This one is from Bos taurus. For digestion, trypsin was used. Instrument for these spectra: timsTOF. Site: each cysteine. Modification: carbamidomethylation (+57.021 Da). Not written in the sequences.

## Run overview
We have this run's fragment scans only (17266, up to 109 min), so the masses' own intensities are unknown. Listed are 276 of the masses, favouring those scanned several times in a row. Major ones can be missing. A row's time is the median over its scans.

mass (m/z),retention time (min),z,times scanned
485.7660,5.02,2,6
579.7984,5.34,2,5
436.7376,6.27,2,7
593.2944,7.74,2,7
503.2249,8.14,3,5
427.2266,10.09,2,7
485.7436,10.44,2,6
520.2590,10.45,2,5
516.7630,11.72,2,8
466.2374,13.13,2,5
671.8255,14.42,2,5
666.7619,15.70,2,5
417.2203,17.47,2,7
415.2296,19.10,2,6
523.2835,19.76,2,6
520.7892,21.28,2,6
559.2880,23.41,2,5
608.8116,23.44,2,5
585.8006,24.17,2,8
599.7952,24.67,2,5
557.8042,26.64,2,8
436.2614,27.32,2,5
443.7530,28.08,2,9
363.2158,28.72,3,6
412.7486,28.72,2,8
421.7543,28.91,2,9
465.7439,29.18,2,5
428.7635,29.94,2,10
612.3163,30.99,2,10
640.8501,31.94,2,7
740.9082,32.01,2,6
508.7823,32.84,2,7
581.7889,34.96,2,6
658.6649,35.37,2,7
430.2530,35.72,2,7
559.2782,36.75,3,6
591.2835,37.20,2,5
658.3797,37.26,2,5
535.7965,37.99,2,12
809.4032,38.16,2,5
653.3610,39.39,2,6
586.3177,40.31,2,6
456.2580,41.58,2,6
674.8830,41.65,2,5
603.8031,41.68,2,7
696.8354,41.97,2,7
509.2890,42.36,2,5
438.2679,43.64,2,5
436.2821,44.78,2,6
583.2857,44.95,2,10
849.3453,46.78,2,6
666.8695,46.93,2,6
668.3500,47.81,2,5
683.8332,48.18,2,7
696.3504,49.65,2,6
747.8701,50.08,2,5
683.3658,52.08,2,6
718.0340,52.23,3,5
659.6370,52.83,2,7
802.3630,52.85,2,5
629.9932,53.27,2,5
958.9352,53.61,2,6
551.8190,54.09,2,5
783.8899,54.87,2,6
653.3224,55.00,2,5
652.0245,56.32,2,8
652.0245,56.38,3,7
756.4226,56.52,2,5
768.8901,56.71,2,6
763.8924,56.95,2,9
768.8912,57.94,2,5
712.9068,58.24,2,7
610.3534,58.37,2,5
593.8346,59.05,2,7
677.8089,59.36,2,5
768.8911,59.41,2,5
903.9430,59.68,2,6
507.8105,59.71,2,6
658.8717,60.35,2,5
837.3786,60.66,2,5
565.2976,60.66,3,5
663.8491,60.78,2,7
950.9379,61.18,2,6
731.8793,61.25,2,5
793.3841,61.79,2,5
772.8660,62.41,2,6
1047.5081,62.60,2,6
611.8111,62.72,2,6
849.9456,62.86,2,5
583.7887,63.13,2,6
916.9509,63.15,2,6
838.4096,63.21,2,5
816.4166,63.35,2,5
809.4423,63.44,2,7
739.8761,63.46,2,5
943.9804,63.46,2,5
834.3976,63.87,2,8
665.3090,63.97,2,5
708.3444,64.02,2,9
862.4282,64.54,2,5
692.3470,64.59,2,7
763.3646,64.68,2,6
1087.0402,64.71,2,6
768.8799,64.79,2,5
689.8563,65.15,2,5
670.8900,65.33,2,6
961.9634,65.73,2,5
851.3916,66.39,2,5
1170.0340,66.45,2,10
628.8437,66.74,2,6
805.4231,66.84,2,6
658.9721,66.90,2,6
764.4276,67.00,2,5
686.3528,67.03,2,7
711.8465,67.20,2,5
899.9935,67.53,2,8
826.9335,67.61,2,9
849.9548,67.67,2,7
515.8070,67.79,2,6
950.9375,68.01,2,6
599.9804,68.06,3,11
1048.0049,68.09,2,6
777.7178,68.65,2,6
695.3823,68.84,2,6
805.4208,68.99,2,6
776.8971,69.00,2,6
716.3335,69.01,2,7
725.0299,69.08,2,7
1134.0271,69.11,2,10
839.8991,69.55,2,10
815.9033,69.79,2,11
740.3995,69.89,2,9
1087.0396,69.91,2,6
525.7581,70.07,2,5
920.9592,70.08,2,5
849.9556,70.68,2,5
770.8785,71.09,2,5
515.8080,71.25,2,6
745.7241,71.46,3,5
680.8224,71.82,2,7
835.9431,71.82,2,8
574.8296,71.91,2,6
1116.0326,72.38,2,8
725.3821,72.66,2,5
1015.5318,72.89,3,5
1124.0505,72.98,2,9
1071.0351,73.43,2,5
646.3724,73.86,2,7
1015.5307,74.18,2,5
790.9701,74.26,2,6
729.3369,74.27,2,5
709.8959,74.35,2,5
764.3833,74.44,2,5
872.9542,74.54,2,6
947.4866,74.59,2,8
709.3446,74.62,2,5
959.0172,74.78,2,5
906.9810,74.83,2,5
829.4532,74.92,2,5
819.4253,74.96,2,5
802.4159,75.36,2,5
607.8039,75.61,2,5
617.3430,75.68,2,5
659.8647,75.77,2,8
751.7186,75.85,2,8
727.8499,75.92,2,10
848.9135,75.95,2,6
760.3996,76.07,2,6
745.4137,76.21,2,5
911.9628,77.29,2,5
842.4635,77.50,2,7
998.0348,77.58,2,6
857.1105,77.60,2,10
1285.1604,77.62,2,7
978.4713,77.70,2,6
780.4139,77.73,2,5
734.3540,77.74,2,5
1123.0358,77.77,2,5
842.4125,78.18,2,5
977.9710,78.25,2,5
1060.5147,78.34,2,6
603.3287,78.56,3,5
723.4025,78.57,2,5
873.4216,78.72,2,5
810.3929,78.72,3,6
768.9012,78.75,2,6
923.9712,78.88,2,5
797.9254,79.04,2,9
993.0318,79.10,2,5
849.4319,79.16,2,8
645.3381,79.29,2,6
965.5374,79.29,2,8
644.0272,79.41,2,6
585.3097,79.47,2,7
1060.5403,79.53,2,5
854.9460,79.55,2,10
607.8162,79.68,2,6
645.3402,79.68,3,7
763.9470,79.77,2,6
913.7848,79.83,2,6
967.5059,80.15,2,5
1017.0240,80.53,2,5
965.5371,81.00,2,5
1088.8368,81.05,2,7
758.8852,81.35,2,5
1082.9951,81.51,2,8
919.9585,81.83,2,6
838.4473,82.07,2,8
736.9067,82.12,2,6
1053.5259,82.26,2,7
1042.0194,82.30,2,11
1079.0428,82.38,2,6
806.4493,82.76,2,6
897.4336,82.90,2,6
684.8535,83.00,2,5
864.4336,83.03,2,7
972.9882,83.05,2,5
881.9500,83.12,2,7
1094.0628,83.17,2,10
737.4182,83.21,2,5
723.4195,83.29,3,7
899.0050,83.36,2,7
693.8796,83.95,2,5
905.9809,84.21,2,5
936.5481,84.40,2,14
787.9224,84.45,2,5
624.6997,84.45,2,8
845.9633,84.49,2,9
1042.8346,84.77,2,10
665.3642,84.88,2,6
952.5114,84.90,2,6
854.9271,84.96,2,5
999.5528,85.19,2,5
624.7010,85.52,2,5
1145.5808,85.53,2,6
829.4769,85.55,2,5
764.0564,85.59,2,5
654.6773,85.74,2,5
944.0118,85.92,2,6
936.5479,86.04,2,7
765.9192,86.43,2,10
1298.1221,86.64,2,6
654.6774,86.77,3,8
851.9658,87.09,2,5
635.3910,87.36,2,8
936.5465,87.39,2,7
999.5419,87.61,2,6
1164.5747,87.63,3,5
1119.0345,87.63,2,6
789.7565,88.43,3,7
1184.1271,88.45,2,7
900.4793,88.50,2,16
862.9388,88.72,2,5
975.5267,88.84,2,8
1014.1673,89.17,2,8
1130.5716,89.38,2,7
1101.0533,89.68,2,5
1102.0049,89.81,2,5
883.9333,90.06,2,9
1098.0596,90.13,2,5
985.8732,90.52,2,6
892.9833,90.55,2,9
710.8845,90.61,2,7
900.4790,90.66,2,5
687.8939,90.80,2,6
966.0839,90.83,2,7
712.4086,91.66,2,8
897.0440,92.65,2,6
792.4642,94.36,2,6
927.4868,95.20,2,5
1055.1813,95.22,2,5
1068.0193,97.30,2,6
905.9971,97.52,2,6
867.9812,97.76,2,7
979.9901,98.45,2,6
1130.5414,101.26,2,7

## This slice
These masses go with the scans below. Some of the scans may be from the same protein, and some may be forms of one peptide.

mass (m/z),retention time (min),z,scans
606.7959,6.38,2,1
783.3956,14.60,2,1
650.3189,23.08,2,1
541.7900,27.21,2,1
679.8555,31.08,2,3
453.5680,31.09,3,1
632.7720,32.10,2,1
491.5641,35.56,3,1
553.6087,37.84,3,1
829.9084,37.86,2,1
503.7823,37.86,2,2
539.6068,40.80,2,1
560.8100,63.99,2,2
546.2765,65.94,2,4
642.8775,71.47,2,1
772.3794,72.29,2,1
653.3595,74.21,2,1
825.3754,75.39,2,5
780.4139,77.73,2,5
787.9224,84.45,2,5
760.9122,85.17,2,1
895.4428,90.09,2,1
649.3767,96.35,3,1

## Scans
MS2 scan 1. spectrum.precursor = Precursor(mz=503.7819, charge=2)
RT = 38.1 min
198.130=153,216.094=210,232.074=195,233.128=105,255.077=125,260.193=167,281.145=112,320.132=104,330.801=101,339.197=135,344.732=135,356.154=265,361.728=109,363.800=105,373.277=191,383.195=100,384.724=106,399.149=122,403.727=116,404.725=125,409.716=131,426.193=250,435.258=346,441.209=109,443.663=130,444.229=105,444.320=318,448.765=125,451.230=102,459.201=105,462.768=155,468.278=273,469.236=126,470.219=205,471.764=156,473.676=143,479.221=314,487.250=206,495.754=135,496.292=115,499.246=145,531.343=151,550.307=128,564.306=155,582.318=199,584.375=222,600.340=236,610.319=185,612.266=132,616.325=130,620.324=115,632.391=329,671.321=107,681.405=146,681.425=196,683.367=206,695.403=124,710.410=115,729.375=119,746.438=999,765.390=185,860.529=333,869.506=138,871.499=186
What each peak is: a2 = 233.128, y2 = 260.193, y3 = 373.277, y4 = 444.320, b5-64 = 499.246, y5 = 531.343, y6 = 632.391, b7-64 = 683.367, y7 = 746.438
Top hit: M(+15.99)LNTSALLK
Posterior probability: 99%
Lower-ranked matches: n/a
From: Clusterin (CLU, P17697)

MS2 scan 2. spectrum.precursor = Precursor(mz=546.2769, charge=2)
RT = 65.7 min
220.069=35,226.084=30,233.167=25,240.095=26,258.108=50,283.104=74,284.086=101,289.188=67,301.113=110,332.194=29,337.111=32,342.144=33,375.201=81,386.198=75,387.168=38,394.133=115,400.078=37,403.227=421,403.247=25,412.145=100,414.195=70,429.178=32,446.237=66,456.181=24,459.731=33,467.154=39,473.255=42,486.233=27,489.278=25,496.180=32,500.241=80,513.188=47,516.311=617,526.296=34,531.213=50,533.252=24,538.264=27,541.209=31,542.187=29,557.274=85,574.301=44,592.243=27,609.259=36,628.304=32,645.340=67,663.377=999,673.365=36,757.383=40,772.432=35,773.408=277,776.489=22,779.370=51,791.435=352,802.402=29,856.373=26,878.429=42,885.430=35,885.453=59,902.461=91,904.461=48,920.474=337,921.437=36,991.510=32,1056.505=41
What each peak is: none made
Top hit: unidentified

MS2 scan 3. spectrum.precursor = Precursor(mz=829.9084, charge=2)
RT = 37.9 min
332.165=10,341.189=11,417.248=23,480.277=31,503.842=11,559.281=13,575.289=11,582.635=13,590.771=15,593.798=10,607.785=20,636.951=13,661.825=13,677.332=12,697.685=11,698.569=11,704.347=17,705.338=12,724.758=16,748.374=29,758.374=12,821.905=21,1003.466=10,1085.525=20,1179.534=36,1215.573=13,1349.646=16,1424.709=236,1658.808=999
What each peak is: b3 = 332.165, y4 = 480.277, y10(2+) = 607.785, y12-17(2+) = 704.347, y13(2+) = 748.374, y6 = 758.374, y9 = 1085.525, b10 = 1179.534, b12 = 1349.646, y12 = 1424.709, precursor = 1658.808
Top hit: YAPIEGNRYDGIYK
Posterior probability: 99%
Lower-ranked matches: n/a
From: E3 ubiquitin-protein ligase UHRF1 (UHRF1, A7E320)

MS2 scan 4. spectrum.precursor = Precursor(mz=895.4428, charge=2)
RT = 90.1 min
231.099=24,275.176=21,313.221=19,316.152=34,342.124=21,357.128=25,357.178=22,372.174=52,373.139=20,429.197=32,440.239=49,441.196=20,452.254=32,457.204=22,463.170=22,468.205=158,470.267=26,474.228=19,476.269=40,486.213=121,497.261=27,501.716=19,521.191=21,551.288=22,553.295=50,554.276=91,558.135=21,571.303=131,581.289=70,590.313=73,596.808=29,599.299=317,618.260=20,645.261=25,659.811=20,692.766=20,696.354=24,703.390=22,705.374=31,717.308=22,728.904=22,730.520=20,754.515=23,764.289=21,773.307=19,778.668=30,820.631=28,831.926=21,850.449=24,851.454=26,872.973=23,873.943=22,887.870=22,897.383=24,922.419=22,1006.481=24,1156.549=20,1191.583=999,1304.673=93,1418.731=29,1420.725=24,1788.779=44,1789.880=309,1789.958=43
What each peak is: a2 = 231.099, internal-ELGG = 357.178, b3 = 372.174, b4 = 429.197, b5-18 = 468.205, y4 = 476.269, b5 = 486.213, a6 = 571.303, b6-18 = 581.289, y5 = 590.313, b6 = 599.299, b7 = 696.354, y6 = 703.390, b9-18 = 922.419, y10 = 1191.583, y11 = 1304.673, y13 = 1418.731, precursor = 1789.880
Top hit: EELGGLPEDFLNSLEK
Posterior probability: 99%
Lower-ranked matches: n/a
From: Thimet oligopeptidase (THOP1, Q1JPJ8)

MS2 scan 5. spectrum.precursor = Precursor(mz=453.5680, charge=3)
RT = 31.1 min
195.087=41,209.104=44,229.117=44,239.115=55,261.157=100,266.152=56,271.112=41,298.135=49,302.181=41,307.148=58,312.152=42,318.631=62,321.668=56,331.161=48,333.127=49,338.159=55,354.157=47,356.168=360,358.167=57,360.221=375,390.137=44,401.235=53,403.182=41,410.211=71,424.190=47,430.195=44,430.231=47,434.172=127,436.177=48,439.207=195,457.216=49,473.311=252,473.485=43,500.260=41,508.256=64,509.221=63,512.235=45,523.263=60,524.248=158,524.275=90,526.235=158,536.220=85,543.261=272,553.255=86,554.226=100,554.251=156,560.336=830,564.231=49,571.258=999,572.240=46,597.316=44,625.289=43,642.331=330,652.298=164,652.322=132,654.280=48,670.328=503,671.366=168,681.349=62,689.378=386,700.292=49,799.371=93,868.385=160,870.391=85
What each peak is: internal-AH = 209.104, internal-VE = 229.117, y2 = 261.157, b3-18 = 338.159, b3 = 356.168, y3 = 360.221, internal-AHTN = 424.190, b4-18 = 439.207, b4 = 457.216, y4 = 473.311, a5 = 543.261, b5-18 = 553.255, b5-17 = 554.226, y5 = 560.336, b5 = 571.258, y11-18(2+) = 597.316, a6 = 642.331, b6-18 = 652.322, b6 = 670.328, y6-18 = 671.366, y6 = 689.378, b7 = 799.371, b8-18 = 868.385
Top hit: FAHTNVESLVNK
Posterior probability: 90%
Lower-ranked matches: n/a
From: Protein disulfide-isomerase A3 (PDIA3, P38657)

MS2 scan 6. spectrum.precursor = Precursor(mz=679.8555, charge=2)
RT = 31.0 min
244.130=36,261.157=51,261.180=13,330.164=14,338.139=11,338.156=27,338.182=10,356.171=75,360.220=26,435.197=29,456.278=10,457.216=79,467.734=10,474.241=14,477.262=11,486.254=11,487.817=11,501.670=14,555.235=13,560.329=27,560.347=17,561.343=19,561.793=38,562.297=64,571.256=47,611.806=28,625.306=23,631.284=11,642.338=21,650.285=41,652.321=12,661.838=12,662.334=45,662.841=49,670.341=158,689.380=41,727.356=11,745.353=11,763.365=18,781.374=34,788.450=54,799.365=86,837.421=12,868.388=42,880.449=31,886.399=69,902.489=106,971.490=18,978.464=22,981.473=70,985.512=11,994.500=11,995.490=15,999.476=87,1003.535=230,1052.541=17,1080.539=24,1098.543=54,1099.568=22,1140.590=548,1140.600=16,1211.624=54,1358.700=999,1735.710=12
The same neutral mass as scan 5, in a different charge state and at about the same time. The peaks in common include scan 5's b4, b5, b6, b7, y2, y3, y5 and y6.
What each peak is: y2-17 = 244.130, y2 = 261.157, internal-ESL = 330.164, b3-18 = 338.156, b3 = 356.171, y3 = 360.220, b8-17(2+) = 435.197, y4-17 = 456.278, b4 = 457.216, y5 = 560.347, y10-18(2+) = 561.793, y10-17(2+) = 562.297, b5 = 571.256, b6-18 = 652.321, b6 = 670.341, y6 = 689.380, b7-18 = 781.374, y7 = 788.450, b7 = 799.365, b8-18 = 868.388, b8 = 886.399, y8 = 902.489, a9 = 971.490, b9-18 = 981.473, y9-18 = 985.512, b9 = 999.476, y9 = 1003.535, b10-18 = 1080.539, b10 = 1098.543, y10 = 1140.600, y11 = 1211.624, precursor = 1358.700
Top hit: FAHTNVESLVNK
Posterior probability: 99%
Lower-ranked matches: n/a
From: Protein disulfide-isomerase A3 (PDIA3, P38657)

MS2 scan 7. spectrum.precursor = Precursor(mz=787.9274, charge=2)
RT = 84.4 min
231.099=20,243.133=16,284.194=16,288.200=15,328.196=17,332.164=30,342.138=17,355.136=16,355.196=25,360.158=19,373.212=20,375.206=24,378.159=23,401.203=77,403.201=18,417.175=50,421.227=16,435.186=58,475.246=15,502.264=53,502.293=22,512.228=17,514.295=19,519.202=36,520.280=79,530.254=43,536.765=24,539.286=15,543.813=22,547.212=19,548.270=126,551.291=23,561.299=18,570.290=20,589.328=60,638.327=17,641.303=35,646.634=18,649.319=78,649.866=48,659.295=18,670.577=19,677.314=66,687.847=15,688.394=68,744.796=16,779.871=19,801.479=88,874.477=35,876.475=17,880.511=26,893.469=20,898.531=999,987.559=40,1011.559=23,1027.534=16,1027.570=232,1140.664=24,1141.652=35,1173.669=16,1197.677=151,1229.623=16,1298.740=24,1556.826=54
What each peak is: internal-LE = 243.133, y2 = 288.200, b3-18 = 360.158, b3 = 378.159, internal-TGLE = 401.203, b4-18 = 417.175, b4 = 435.186, y4 = 502.293, y9(2+) = 514.295, b5-18 = 530.254, b5 = 548.270, y5 = 589.328, a6 = 649.319, y12(2+) = 649.866, b6-18 = 659.295, b6 = 677.314, y6 = 688.394, y7 = 801.479, y8-18 = 880.511, y8 = 898.531, y9 = 1027.570, y10 = 1140.664, y11 = 1197.677, y12 = 1298.740
Top hit: EFTGLEPIVSDVIR
Posterior probability: 90%
Lower-ranked matches: n/a
From: Cochlin (COCH, Q5EA64)

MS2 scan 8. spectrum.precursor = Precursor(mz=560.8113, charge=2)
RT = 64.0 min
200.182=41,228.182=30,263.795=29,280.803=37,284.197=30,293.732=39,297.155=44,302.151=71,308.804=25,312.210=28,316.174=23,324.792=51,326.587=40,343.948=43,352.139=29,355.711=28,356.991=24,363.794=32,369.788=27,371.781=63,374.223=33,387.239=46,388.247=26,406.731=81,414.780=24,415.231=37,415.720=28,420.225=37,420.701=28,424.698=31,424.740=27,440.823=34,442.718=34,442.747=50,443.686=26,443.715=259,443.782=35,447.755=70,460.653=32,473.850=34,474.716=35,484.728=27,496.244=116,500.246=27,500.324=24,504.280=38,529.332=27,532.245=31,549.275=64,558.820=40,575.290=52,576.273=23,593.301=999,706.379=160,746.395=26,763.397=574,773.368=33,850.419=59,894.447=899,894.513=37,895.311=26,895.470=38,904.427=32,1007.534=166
What each peak is: y5(2+) = 297.155, internal-LMG = 302.151, a4 = 387.239, b4 = 415.231, y4 = 496.244, y9(2+) = 504.280, y5-18 = 575.290, y5-17 = 576.273, y5 = 593.301, y6 = 706.379, y7-17 = 746.395, y7 = 763.397, y8 = 894.447, y9 = 1007.534
Top hit: LLMGLPTYGR
Posterior probability: 99%
Lower-ranked matches: n/a
From: Oviduct-specific glycoprotein (OVGP1, Q28042)

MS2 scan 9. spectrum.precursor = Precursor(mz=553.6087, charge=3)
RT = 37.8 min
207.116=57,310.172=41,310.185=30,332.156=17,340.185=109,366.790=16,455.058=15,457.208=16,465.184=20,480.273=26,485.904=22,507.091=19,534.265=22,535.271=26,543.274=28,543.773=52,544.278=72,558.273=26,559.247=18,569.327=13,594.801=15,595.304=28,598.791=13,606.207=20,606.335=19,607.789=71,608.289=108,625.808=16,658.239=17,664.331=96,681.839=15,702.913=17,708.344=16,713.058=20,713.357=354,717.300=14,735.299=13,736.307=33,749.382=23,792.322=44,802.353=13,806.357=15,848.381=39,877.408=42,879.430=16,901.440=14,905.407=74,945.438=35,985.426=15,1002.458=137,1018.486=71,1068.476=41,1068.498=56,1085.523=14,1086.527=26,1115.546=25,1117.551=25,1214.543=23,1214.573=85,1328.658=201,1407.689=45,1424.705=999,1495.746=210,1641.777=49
The same neutral mass as scan 3, at another charge and at about the same time. The peaks in common include scan 3's b3, y4, y9, y10(2+) and y12.
What each peak is: a2 = 207.116, y2 = 310.172, b3 = 332.156, internal-PIE = 340.185, y4 = 480.273, y9-18(2+) = 534.265, y9(2+) = 543.274, y5 = 595.304, y10-18(2+) = 598.791, y10(2+) = 607.789, y11(2+) = 664.331, b8 = 901.440, y9-17 = 1068.498, y9 = 1085.523, y10 = 1214.573, y12-17 = 1407.689, y12 = 1424.705, y13 = 1495.746
Top hit: YAPIEGNRYDGIYK
Posterior probability: 99%
Lower-ranked matches: n/a
From: E3 ubiquitin-protein ligase UHRF1 (UHRF1, A7E320)

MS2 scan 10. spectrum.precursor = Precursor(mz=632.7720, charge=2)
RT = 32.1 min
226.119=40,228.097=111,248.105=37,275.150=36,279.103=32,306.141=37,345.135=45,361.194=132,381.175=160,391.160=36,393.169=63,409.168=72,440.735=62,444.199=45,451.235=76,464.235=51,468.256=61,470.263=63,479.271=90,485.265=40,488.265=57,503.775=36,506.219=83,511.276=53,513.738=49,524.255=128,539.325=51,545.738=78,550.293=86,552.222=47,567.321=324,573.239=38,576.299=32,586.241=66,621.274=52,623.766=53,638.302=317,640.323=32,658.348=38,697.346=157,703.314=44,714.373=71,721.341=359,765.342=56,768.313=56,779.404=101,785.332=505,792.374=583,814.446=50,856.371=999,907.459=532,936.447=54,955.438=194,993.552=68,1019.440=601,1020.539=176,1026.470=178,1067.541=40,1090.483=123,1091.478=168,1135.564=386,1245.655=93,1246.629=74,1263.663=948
What each peak is: b3-18 = 228.097, internal-AYA = 306.141, y2 = 361.194, a4 = 381.175, b4-18 = 391.160, y5(2+) = 393.169, b4 = 409.168, y8-64(2+) = 513.738, y3 = 524.255, y8(2+) = 545.738, y4-17 = 621.274, precursor-18(2+) = 623.766, y4 = 638.302, y5-17 = 768.313, y5 = 785.332, y6-64 = 792.374, y6 = 856.371, y7-64 = 955.438, y7 = 1019.440, y8-64 = 1026.470, y8 = 1090.483
Top hit: SSAYAM(+15.99)NYWR
Posterior probability: 99%
Lower-ranked matches: n/a
From: Oviduct-specific glycoprotein (OVGP1, Q28042)

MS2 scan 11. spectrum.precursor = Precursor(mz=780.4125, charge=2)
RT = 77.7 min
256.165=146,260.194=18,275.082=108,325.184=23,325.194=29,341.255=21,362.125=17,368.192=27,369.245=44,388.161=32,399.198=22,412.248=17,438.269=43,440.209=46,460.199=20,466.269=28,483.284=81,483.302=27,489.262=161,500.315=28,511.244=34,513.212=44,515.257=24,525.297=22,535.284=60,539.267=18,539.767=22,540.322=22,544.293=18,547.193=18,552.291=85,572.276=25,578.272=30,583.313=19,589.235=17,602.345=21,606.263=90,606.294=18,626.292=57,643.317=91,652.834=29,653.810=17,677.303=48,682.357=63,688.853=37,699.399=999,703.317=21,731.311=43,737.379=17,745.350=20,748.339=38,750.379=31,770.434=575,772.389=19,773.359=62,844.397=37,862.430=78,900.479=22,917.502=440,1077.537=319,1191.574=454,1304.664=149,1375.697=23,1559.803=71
What each peak is: b3 = 256.165, y2 = 260.194, internal-PIN = 325.184, a4 = 341.255, b4 = 369.245, internal-LNC = 388.161, internal-PIND = 440.209, b5-17 = 466.269, b5 = 483.284, y4 = 489.262, y9(2+) = 539.267, y9(2+) 13C = 539.767, y5 = 602.345, b6-17 = 626.292, b6 = 643.317, y11(2+) = 652.834, y6 = 699.399, y7 = 770.434, b7-17 = 773.359, b8-17 = 844.397, y8-17 = 900.479, y8 = 917.502, y9 = 1077.537, y10 = 1191.574, y11 = 1304.664, y12 = 1375.697, precursor = 1559.803
Top hit: ALALNCFAPINDLK
Posterior probability: 99%
Lower-ranked matches: n/a
From: E3 ubiquitin-protein ligase UHRF1 (UHRF1, A7E320)

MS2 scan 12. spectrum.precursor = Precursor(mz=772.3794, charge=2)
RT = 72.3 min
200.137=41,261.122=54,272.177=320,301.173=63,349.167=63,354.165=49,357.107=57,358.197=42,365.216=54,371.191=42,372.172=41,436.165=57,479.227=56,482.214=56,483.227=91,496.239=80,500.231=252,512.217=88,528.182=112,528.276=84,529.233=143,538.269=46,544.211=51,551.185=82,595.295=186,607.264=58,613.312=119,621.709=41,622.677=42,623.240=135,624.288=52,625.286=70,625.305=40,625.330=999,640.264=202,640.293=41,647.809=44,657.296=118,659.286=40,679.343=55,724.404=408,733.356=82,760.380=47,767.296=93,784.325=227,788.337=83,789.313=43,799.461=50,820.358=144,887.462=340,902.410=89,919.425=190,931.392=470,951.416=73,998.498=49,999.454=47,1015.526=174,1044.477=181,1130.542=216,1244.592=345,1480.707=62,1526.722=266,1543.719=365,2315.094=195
What each peak is: internal-PY = 261.122, a2 = 272.177, y3 = 365.216, internal-PYAF = 479.227, b4-17 = 512.217, y4 = 528.276, b4 = 529.233, y5 = 625.330, b5-17 = 640.264, b5 = 657.296, y11(2+) = 679.343, y6 = 724.404, b6 = 820.358, y7 = 887.462, b7-17 = 902.410, b7 = 919.425, y8-17 = 998.498, b8-17 = 999.454, y8 = 1015.526, y9 = 1130.542, y10 = 1244.592
Top hit: WINDQYVPYAFK
Posterior probability: 99%
Lower-ranked matches: n/a
From: Oviduct-specific glycoprotein (OVGP1, Q28042)

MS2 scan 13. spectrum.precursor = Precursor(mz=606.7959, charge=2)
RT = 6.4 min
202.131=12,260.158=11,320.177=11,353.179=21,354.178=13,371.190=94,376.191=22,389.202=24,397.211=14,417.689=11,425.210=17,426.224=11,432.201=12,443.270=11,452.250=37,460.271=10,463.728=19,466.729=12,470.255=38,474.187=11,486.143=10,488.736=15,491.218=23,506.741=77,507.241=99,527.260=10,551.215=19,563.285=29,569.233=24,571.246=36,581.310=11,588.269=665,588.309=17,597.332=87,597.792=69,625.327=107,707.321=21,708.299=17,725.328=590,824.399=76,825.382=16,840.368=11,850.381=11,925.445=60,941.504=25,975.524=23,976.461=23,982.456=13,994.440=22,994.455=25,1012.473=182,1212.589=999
What each peak is: a3 = 260.158, b4-18 = 371.190, y3 = 376.191, b4 = 389.202, internal-STVH = 425.210, b5-18 = 470.255, y4-17 = 474.187, y4 = 491.218, y9(2+) = 506.741, y10(2+) = 563.285, y5-17 = 571.246, y5 = 588.269, a6 = 597.332, precursor-18(2+) = 597.792, b6 = 625.327, y6-18 = 707.321, y6-17 = 708.299, y6 = 725.328, y7 = 824.399, y8 = 925.445, y9-18 = 994.455, y9 = 1012.473, precursor = 1212.589
Top hit: SLSTVHPDNSR
Posterior probability: 99%
Lower-ranked matches: n/a
From: Sideroflexin-4 (SFXN4, Q3T0M2)

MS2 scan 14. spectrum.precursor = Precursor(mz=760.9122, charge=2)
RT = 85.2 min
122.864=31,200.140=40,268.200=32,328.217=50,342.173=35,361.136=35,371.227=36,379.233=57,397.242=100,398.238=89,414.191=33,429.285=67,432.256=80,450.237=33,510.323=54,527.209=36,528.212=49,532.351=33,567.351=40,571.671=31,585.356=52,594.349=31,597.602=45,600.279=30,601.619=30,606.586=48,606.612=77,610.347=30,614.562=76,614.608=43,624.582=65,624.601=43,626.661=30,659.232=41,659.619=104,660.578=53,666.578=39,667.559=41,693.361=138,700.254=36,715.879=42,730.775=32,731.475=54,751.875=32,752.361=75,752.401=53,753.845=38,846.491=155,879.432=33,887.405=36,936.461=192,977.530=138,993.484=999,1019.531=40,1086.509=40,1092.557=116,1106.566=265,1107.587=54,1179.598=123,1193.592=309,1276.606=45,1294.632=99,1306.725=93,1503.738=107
What each peak is: b3 = 328.217, internal-LSIG = 371.227, b4-18 = 397.242, y4 = 432.256, b5-18 = 510.323, b6-18 = 567.351, b6 = 585.356, y6 = 693.361, precursor-17(2+) = 752.401, y7 = 879.432, y8 = 936.461, y9 = 993.484, y10 = 1106.566, y11 = 1193.592
Top hit: TLLSIGGWNFGTVR
Posterior probability: 99%
Lower-ranked matches: n/a
From: Oviduct-specific glycoprotein (OVGP1, Q28042)
Likely also present: NLNSDMDSILASLK (2+, m/z 760.88): b3 = 342.173, y8 = 846.491, y9 = 977.530, y10 = 1092.557

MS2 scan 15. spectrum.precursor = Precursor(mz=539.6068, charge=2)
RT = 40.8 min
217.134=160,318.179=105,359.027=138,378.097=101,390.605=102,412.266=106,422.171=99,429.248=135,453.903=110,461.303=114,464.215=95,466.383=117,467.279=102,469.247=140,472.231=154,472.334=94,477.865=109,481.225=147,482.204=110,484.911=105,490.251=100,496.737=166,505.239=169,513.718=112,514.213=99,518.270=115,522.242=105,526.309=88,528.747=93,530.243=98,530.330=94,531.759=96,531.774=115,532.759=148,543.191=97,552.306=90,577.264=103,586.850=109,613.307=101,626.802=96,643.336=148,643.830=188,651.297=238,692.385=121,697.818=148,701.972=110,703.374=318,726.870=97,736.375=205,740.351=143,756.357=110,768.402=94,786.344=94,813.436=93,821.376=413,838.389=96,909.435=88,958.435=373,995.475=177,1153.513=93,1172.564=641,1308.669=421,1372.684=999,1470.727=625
What each peak is: none made
Top hit: none found

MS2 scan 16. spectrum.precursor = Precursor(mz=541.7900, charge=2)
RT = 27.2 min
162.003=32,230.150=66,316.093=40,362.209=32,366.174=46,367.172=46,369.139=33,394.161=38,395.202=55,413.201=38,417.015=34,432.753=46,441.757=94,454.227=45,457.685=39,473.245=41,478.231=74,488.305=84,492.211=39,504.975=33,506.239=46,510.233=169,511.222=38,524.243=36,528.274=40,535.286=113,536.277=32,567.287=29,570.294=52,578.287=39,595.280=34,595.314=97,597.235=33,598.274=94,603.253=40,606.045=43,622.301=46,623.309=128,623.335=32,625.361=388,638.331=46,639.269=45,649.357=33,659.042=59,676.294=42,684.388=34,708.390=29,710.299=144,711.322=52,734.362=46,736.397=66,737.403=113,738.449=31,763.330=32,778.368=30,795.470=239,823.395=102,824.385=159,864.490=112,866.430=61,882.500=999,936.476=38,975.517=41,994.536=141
What each peak is: internal-LHD = 366.174, internal-SGLH = 395.202, y8-18(2+) = 432.753, y8(2+) = 441.757, y4 = 488.305, a6 = 567.287, b6 = 595.280, y5 = 625.361, b7 = 710.299, y6 = 738.449, y7 = 795.470, b8 = 823.395, y8-18 = 864.490, y8 = 882.500, b9 = 936.476
Top hit: AESGLHDILK
Posterior probability: 99%
Lower-ranked matches: n/a
From: Protein THEM6 (THEM6, A6H707)

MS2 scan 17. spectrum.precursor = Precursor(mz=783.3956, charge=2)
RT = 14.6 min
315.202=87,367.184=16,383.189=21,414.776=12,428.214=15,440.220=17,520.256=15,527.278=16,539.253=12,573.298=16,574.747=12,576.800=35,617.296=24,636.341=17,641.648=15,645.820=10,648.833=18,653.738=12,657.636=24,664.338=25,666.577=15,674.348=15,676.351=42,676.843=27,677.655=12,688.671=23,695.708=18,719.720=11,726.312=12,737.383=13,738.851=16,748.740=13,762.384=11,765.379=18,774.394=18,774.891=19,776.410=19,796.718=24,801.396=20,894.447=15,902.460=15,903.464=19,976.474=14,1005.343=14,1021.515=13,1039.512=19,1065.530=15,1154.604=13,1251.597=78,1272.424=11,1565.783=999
What each peak is: y3 = 315.202, internal-DQAL = 428.214, y10(2+) = 520.256, b5 = 527.278, y11(2+) = 576.800, b12-18(2+) = 617.296, a6 = 636.341, b6 = 664.338, y13(2+) = 676.351, b7 = 765.379, precursor-18(2+) = 774.394, precursor-17(2+) = 774.891, y8 = 801.396, y9 = 902.460, b9-18 = 976.474, y10-18 = 1021.515, y10 = 1039.512, b10 = 1065.530, b12 = 1251.597, precursor = 1565.783
Top hit: VDQALHTQTAADPAK
Posterior probability: 99%
Lower-ranked matches: n/a
From: Thimet oligopeptidase (THOP1, Q1JPJ8)

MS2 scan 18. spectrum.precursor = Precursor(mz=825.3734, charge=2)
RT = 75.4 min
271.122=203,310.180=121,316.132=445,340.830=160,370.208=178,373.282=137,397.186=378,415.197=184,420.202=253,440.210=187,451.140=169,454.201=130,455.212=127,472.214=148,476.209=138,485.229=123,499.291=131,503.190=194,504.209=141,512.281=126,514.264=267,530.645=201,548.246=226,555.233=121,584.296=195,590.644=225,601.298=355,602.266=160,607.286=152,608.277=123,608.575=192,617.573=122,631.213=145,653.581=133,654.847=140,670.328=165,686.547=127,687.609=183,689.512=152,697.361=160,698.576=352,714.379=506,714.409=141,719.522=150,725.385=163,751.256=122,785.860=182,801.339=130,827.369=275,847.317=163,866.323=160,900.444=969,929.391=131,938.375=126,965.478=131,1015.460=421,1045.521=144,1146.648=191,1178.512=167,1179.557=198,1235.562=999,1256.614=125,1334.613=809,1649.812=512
What each peak is: y2 = 310.180, b2 = 316.132, b3-18 = 397.186, b3 = 415.197, b4-18 = 454.201, b4 = 472.214, y4 = 514.264, y5 = 601.298, y6-17 = 697.361, y6 = 714.379, b7-18 = 847.317, y8 = 900.444, y9 = 1015.460, y11 = 1235.562, y12 = 1334.613
Top hit: EWVGYDDAISFGYK
Posterior probability: 99%
Lower-ranked matches: n/a
From: Oviduct-specific glycoprotein (OVGP1, Q28042)

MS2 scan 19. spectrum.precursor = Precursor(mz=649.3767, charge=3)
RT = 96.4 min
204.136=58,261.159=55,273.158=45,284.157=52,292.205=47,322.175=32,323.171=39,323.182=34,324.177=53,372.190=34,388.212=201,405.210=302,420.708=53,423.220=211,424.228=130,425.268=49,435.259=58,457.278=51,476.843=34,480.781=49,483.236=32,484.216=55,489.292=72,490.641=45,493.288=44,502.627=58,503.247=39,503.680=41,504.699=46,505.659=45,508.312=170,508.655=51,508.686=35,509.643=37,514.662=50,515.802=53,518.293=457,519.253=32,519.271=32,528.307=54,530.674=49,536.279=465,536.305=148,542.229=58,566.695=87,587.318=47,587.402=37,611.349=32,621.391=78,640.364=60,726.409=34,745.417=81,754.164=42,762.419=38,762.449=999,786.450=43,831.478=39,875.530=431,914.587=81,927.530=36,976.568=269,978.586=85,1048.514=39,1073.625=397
What each peak is: none made
Top hit: none found

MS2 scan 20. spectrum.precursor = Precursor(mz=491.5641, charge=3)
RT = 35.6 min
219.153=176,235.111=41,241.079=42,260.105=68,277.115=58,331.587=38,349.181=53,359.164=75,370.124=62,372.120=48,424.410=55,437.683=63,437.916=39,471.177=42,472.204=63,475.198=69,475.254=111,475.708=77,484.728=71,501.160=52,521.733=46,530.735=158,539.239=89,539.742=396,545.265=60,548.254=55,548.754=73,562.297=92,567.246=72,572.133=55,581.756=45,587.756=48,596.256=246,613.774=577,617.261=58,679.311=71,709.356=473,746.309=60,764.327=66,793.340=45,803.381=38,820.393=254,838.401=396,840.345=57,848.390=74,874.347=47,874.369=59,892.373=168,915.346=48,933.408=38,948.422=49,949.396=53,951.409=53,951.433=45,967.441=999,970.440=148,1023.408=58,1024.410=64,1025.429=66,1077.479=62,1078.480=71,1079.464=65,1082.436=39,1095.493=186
What each peak is: a2 = 219.153, internal-MQ = 260.105, internal-EF = 277.115, internal-SRD = 359.164, y4 = 475.254, y8-17(2+) = 475.708, y9-18(2+) = 539.239, y9-17(2+) = 539.742, y5-17 = 545.265, y9(2+) = 548.254, y9(2+) 13C = 548.754, y5 = 562.297, y10(2+) = 613.774, b5-18 = 617.261, y6 = 709.356, b6-18 = 746.309, b6 = 764.327, y7-18 = 820.393, y7 = 838.401, y8 = 967.441, y9-18 = 1077.479, y9-17 = 1078.480, y9 = 1095.493
Top hit: FVMQEEFSRDGK
Posterior probability: 99%
Lower-ranked matches: n/a
From: Protein disulfide-isomerase A3 (PDIA3, P38657)

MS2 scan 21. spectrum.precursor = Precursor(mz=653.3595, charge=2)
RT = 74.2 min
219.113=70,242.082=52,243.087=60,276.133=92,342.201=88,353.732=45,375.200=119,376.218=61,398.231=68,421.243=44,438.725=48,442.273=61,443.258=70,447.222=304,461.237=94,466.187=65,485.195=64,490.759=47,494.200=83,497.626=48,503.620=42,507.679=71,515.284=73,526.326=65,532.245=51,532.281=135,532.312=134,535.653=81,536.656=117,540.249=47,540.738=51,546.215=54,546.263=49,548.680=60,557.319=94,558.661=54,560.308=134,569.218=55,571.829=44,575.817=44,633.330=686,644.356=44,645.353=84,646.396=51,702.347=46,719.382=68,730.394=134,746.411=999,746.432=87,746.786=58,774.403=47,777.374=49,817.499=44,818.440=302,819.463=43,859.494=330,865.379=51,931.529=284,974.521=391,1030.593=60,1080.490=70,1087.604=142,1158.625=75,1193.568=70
What each peak is: b2 = 219.113, internal-LDI = 342.201, y8-18(2+) = 421.243, b4 = 447.222, y5 = 532.281, a5 = 532.312, b5 = 560.308, y6 = 633.330, precursor-18(2+) = 644.356, y7 = 746.411, y8 = 859.494, y9 = 974.521, y10 = 1087.604
Top hit: FALDILTATQGR
Posterior probability: 99%
Lower-ranked matches: n/a
From: a variant or close relative of Envelope protein syncytin-rum1 (A0ABI0P474)

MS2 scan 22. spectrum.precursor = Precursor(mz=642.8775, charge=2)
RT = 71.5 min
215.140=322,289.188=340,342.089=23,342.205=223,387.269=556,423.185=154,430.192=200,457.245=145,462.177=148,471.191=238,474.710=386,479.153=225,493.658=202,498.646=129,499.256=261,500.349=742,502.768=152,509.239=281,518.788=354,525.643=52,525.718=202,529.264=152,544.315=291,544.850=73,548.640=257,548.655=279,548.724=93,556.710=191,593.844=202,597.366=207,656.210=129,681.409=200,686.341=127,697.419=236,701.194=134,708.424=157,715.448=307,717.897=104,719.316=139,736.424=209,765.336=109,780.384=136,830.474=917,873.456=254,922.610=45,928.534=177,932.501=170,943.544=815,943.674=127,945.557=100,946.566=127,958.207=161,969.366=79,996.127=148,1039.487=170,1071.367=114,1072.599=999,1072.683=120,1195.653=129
What each peak is: b3 = 342.205, y3 = 387.269, y4 = 500.349, y5-17 = 597.366, y6 = 715.448, y7 = 830.474, y8 = 943.544, y9 = 1072.599
Top hit: VIELDTNILVR
Posterior probability: 99%
Lower-ranked matches: n/a
From: Vacuolar protein sorting 13 homolog A (VPS13A, F1MM35)

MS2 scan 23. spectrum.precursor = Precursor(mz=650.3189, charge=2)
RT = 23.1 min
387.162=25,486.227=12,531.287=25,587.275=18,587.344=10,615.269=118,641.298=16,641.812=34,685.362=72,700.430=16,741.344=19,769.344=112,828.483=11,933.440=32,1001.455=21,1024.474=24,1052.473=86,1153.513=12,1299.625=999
What each peak is: b3 = 387.162, b4 = 486.227, y4 = 531.287, a5 = 587.275, b5 = 615.269, precursor-17(2+) = 641.812, y6 = 685.362, a7 = 741.344, b7 = 769.344, a9 = 1024.474, b9 = 1052.473, b10 = 1153.513, precursor = 1299.625
Top hit: RDDVEPGPWTK
Posterior probability: 99%
Lower-ranked matches: n/a
From: E3 ubiquitin-protein ligase UHRF1 (UHRF1, A7E320)

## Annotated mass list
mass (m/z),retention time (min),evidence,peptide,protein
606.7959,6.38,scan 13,SLSTVHPDNSR,SFXN4
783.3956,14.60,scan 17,VDQALHTQTAADPAK,THOP1
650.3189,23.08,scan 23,RDDVEPGPWTK,UHRF1
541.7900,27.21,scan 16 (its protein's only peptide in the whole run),AESGLHDILK,THEM6 (rests on one peptide)
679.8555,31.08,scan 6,FAHTNVESLVNK,PDIA3
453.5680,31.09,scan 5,FAHTNVESLVNK,PDIA3
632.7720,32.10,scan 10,SSAYAM(+15.99)NYWR,OVGP1
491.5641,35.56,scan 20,FVMQEEFSRDGK,PDIA3
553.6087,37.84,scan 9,YAPIEGNRYDGIYK,UHRF1
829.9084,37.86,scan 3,YAPIEGNRYDGIYK,UHRF1
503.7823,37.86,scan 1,M(+15.99)LNTSALLK,CLU
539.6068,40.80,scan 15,unknown,-
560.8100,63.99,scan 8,LLMGLPTYGR,OVGP1
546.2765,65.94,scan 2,unknown,-
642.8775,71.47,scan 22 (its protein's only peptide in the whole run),VIELDTNILVR,VPS13A (rests on one peptide)
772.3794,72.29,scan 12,WINDQYVPYAFK,OVGP1
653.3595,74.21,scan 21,FALDILTATQGR,a variant or close relative of Envelope protein syncytin-rum1 (A0ABI0P474)
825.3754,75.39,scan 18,EWVGYDDAISFGYK,OVGP1
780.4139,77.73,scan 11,ALALNCFAPINDLK,UHRF1
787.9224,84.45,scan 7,EFTGLEPIVSDVIR,COCH
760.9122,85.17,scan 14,TLLSIGGWNFGTVR,OVGP1
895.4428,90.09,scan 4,EELGGLPEDFLNSLEK,THOP1
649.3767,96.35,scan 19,unknown,-

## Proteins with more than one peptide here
- Scans 3, 9, 11 and 23: 3 peptides of E3 ubiquitin-protein ligase UHRF1 (UHRF1, A7E320). These scans cover residues 511-524, 551-564 and 586-596 of its 786 residues.
- Scans 4 and 17: 2 peptides of Thimet oligopeptidase (THOP1, Q1JPJ8). These scans cover residues 194-209 and 560-574 of its 687 residues.
- Scans 5, 6 and 20: 2 peptides of Protein disulfide-isomerase A3 (PDIA3, P38657). These scans cover residues 184-195 and 336-347 of its 505 residues.
- Scans 8, 10, 12, 14 and 18: 5 peptides of Oviduct-specific glycoprotein (OVGP1, Q28042). These scans cover residues 90-103, 235-244, 253-262, 310-321 and 324-337 of its 537 residues.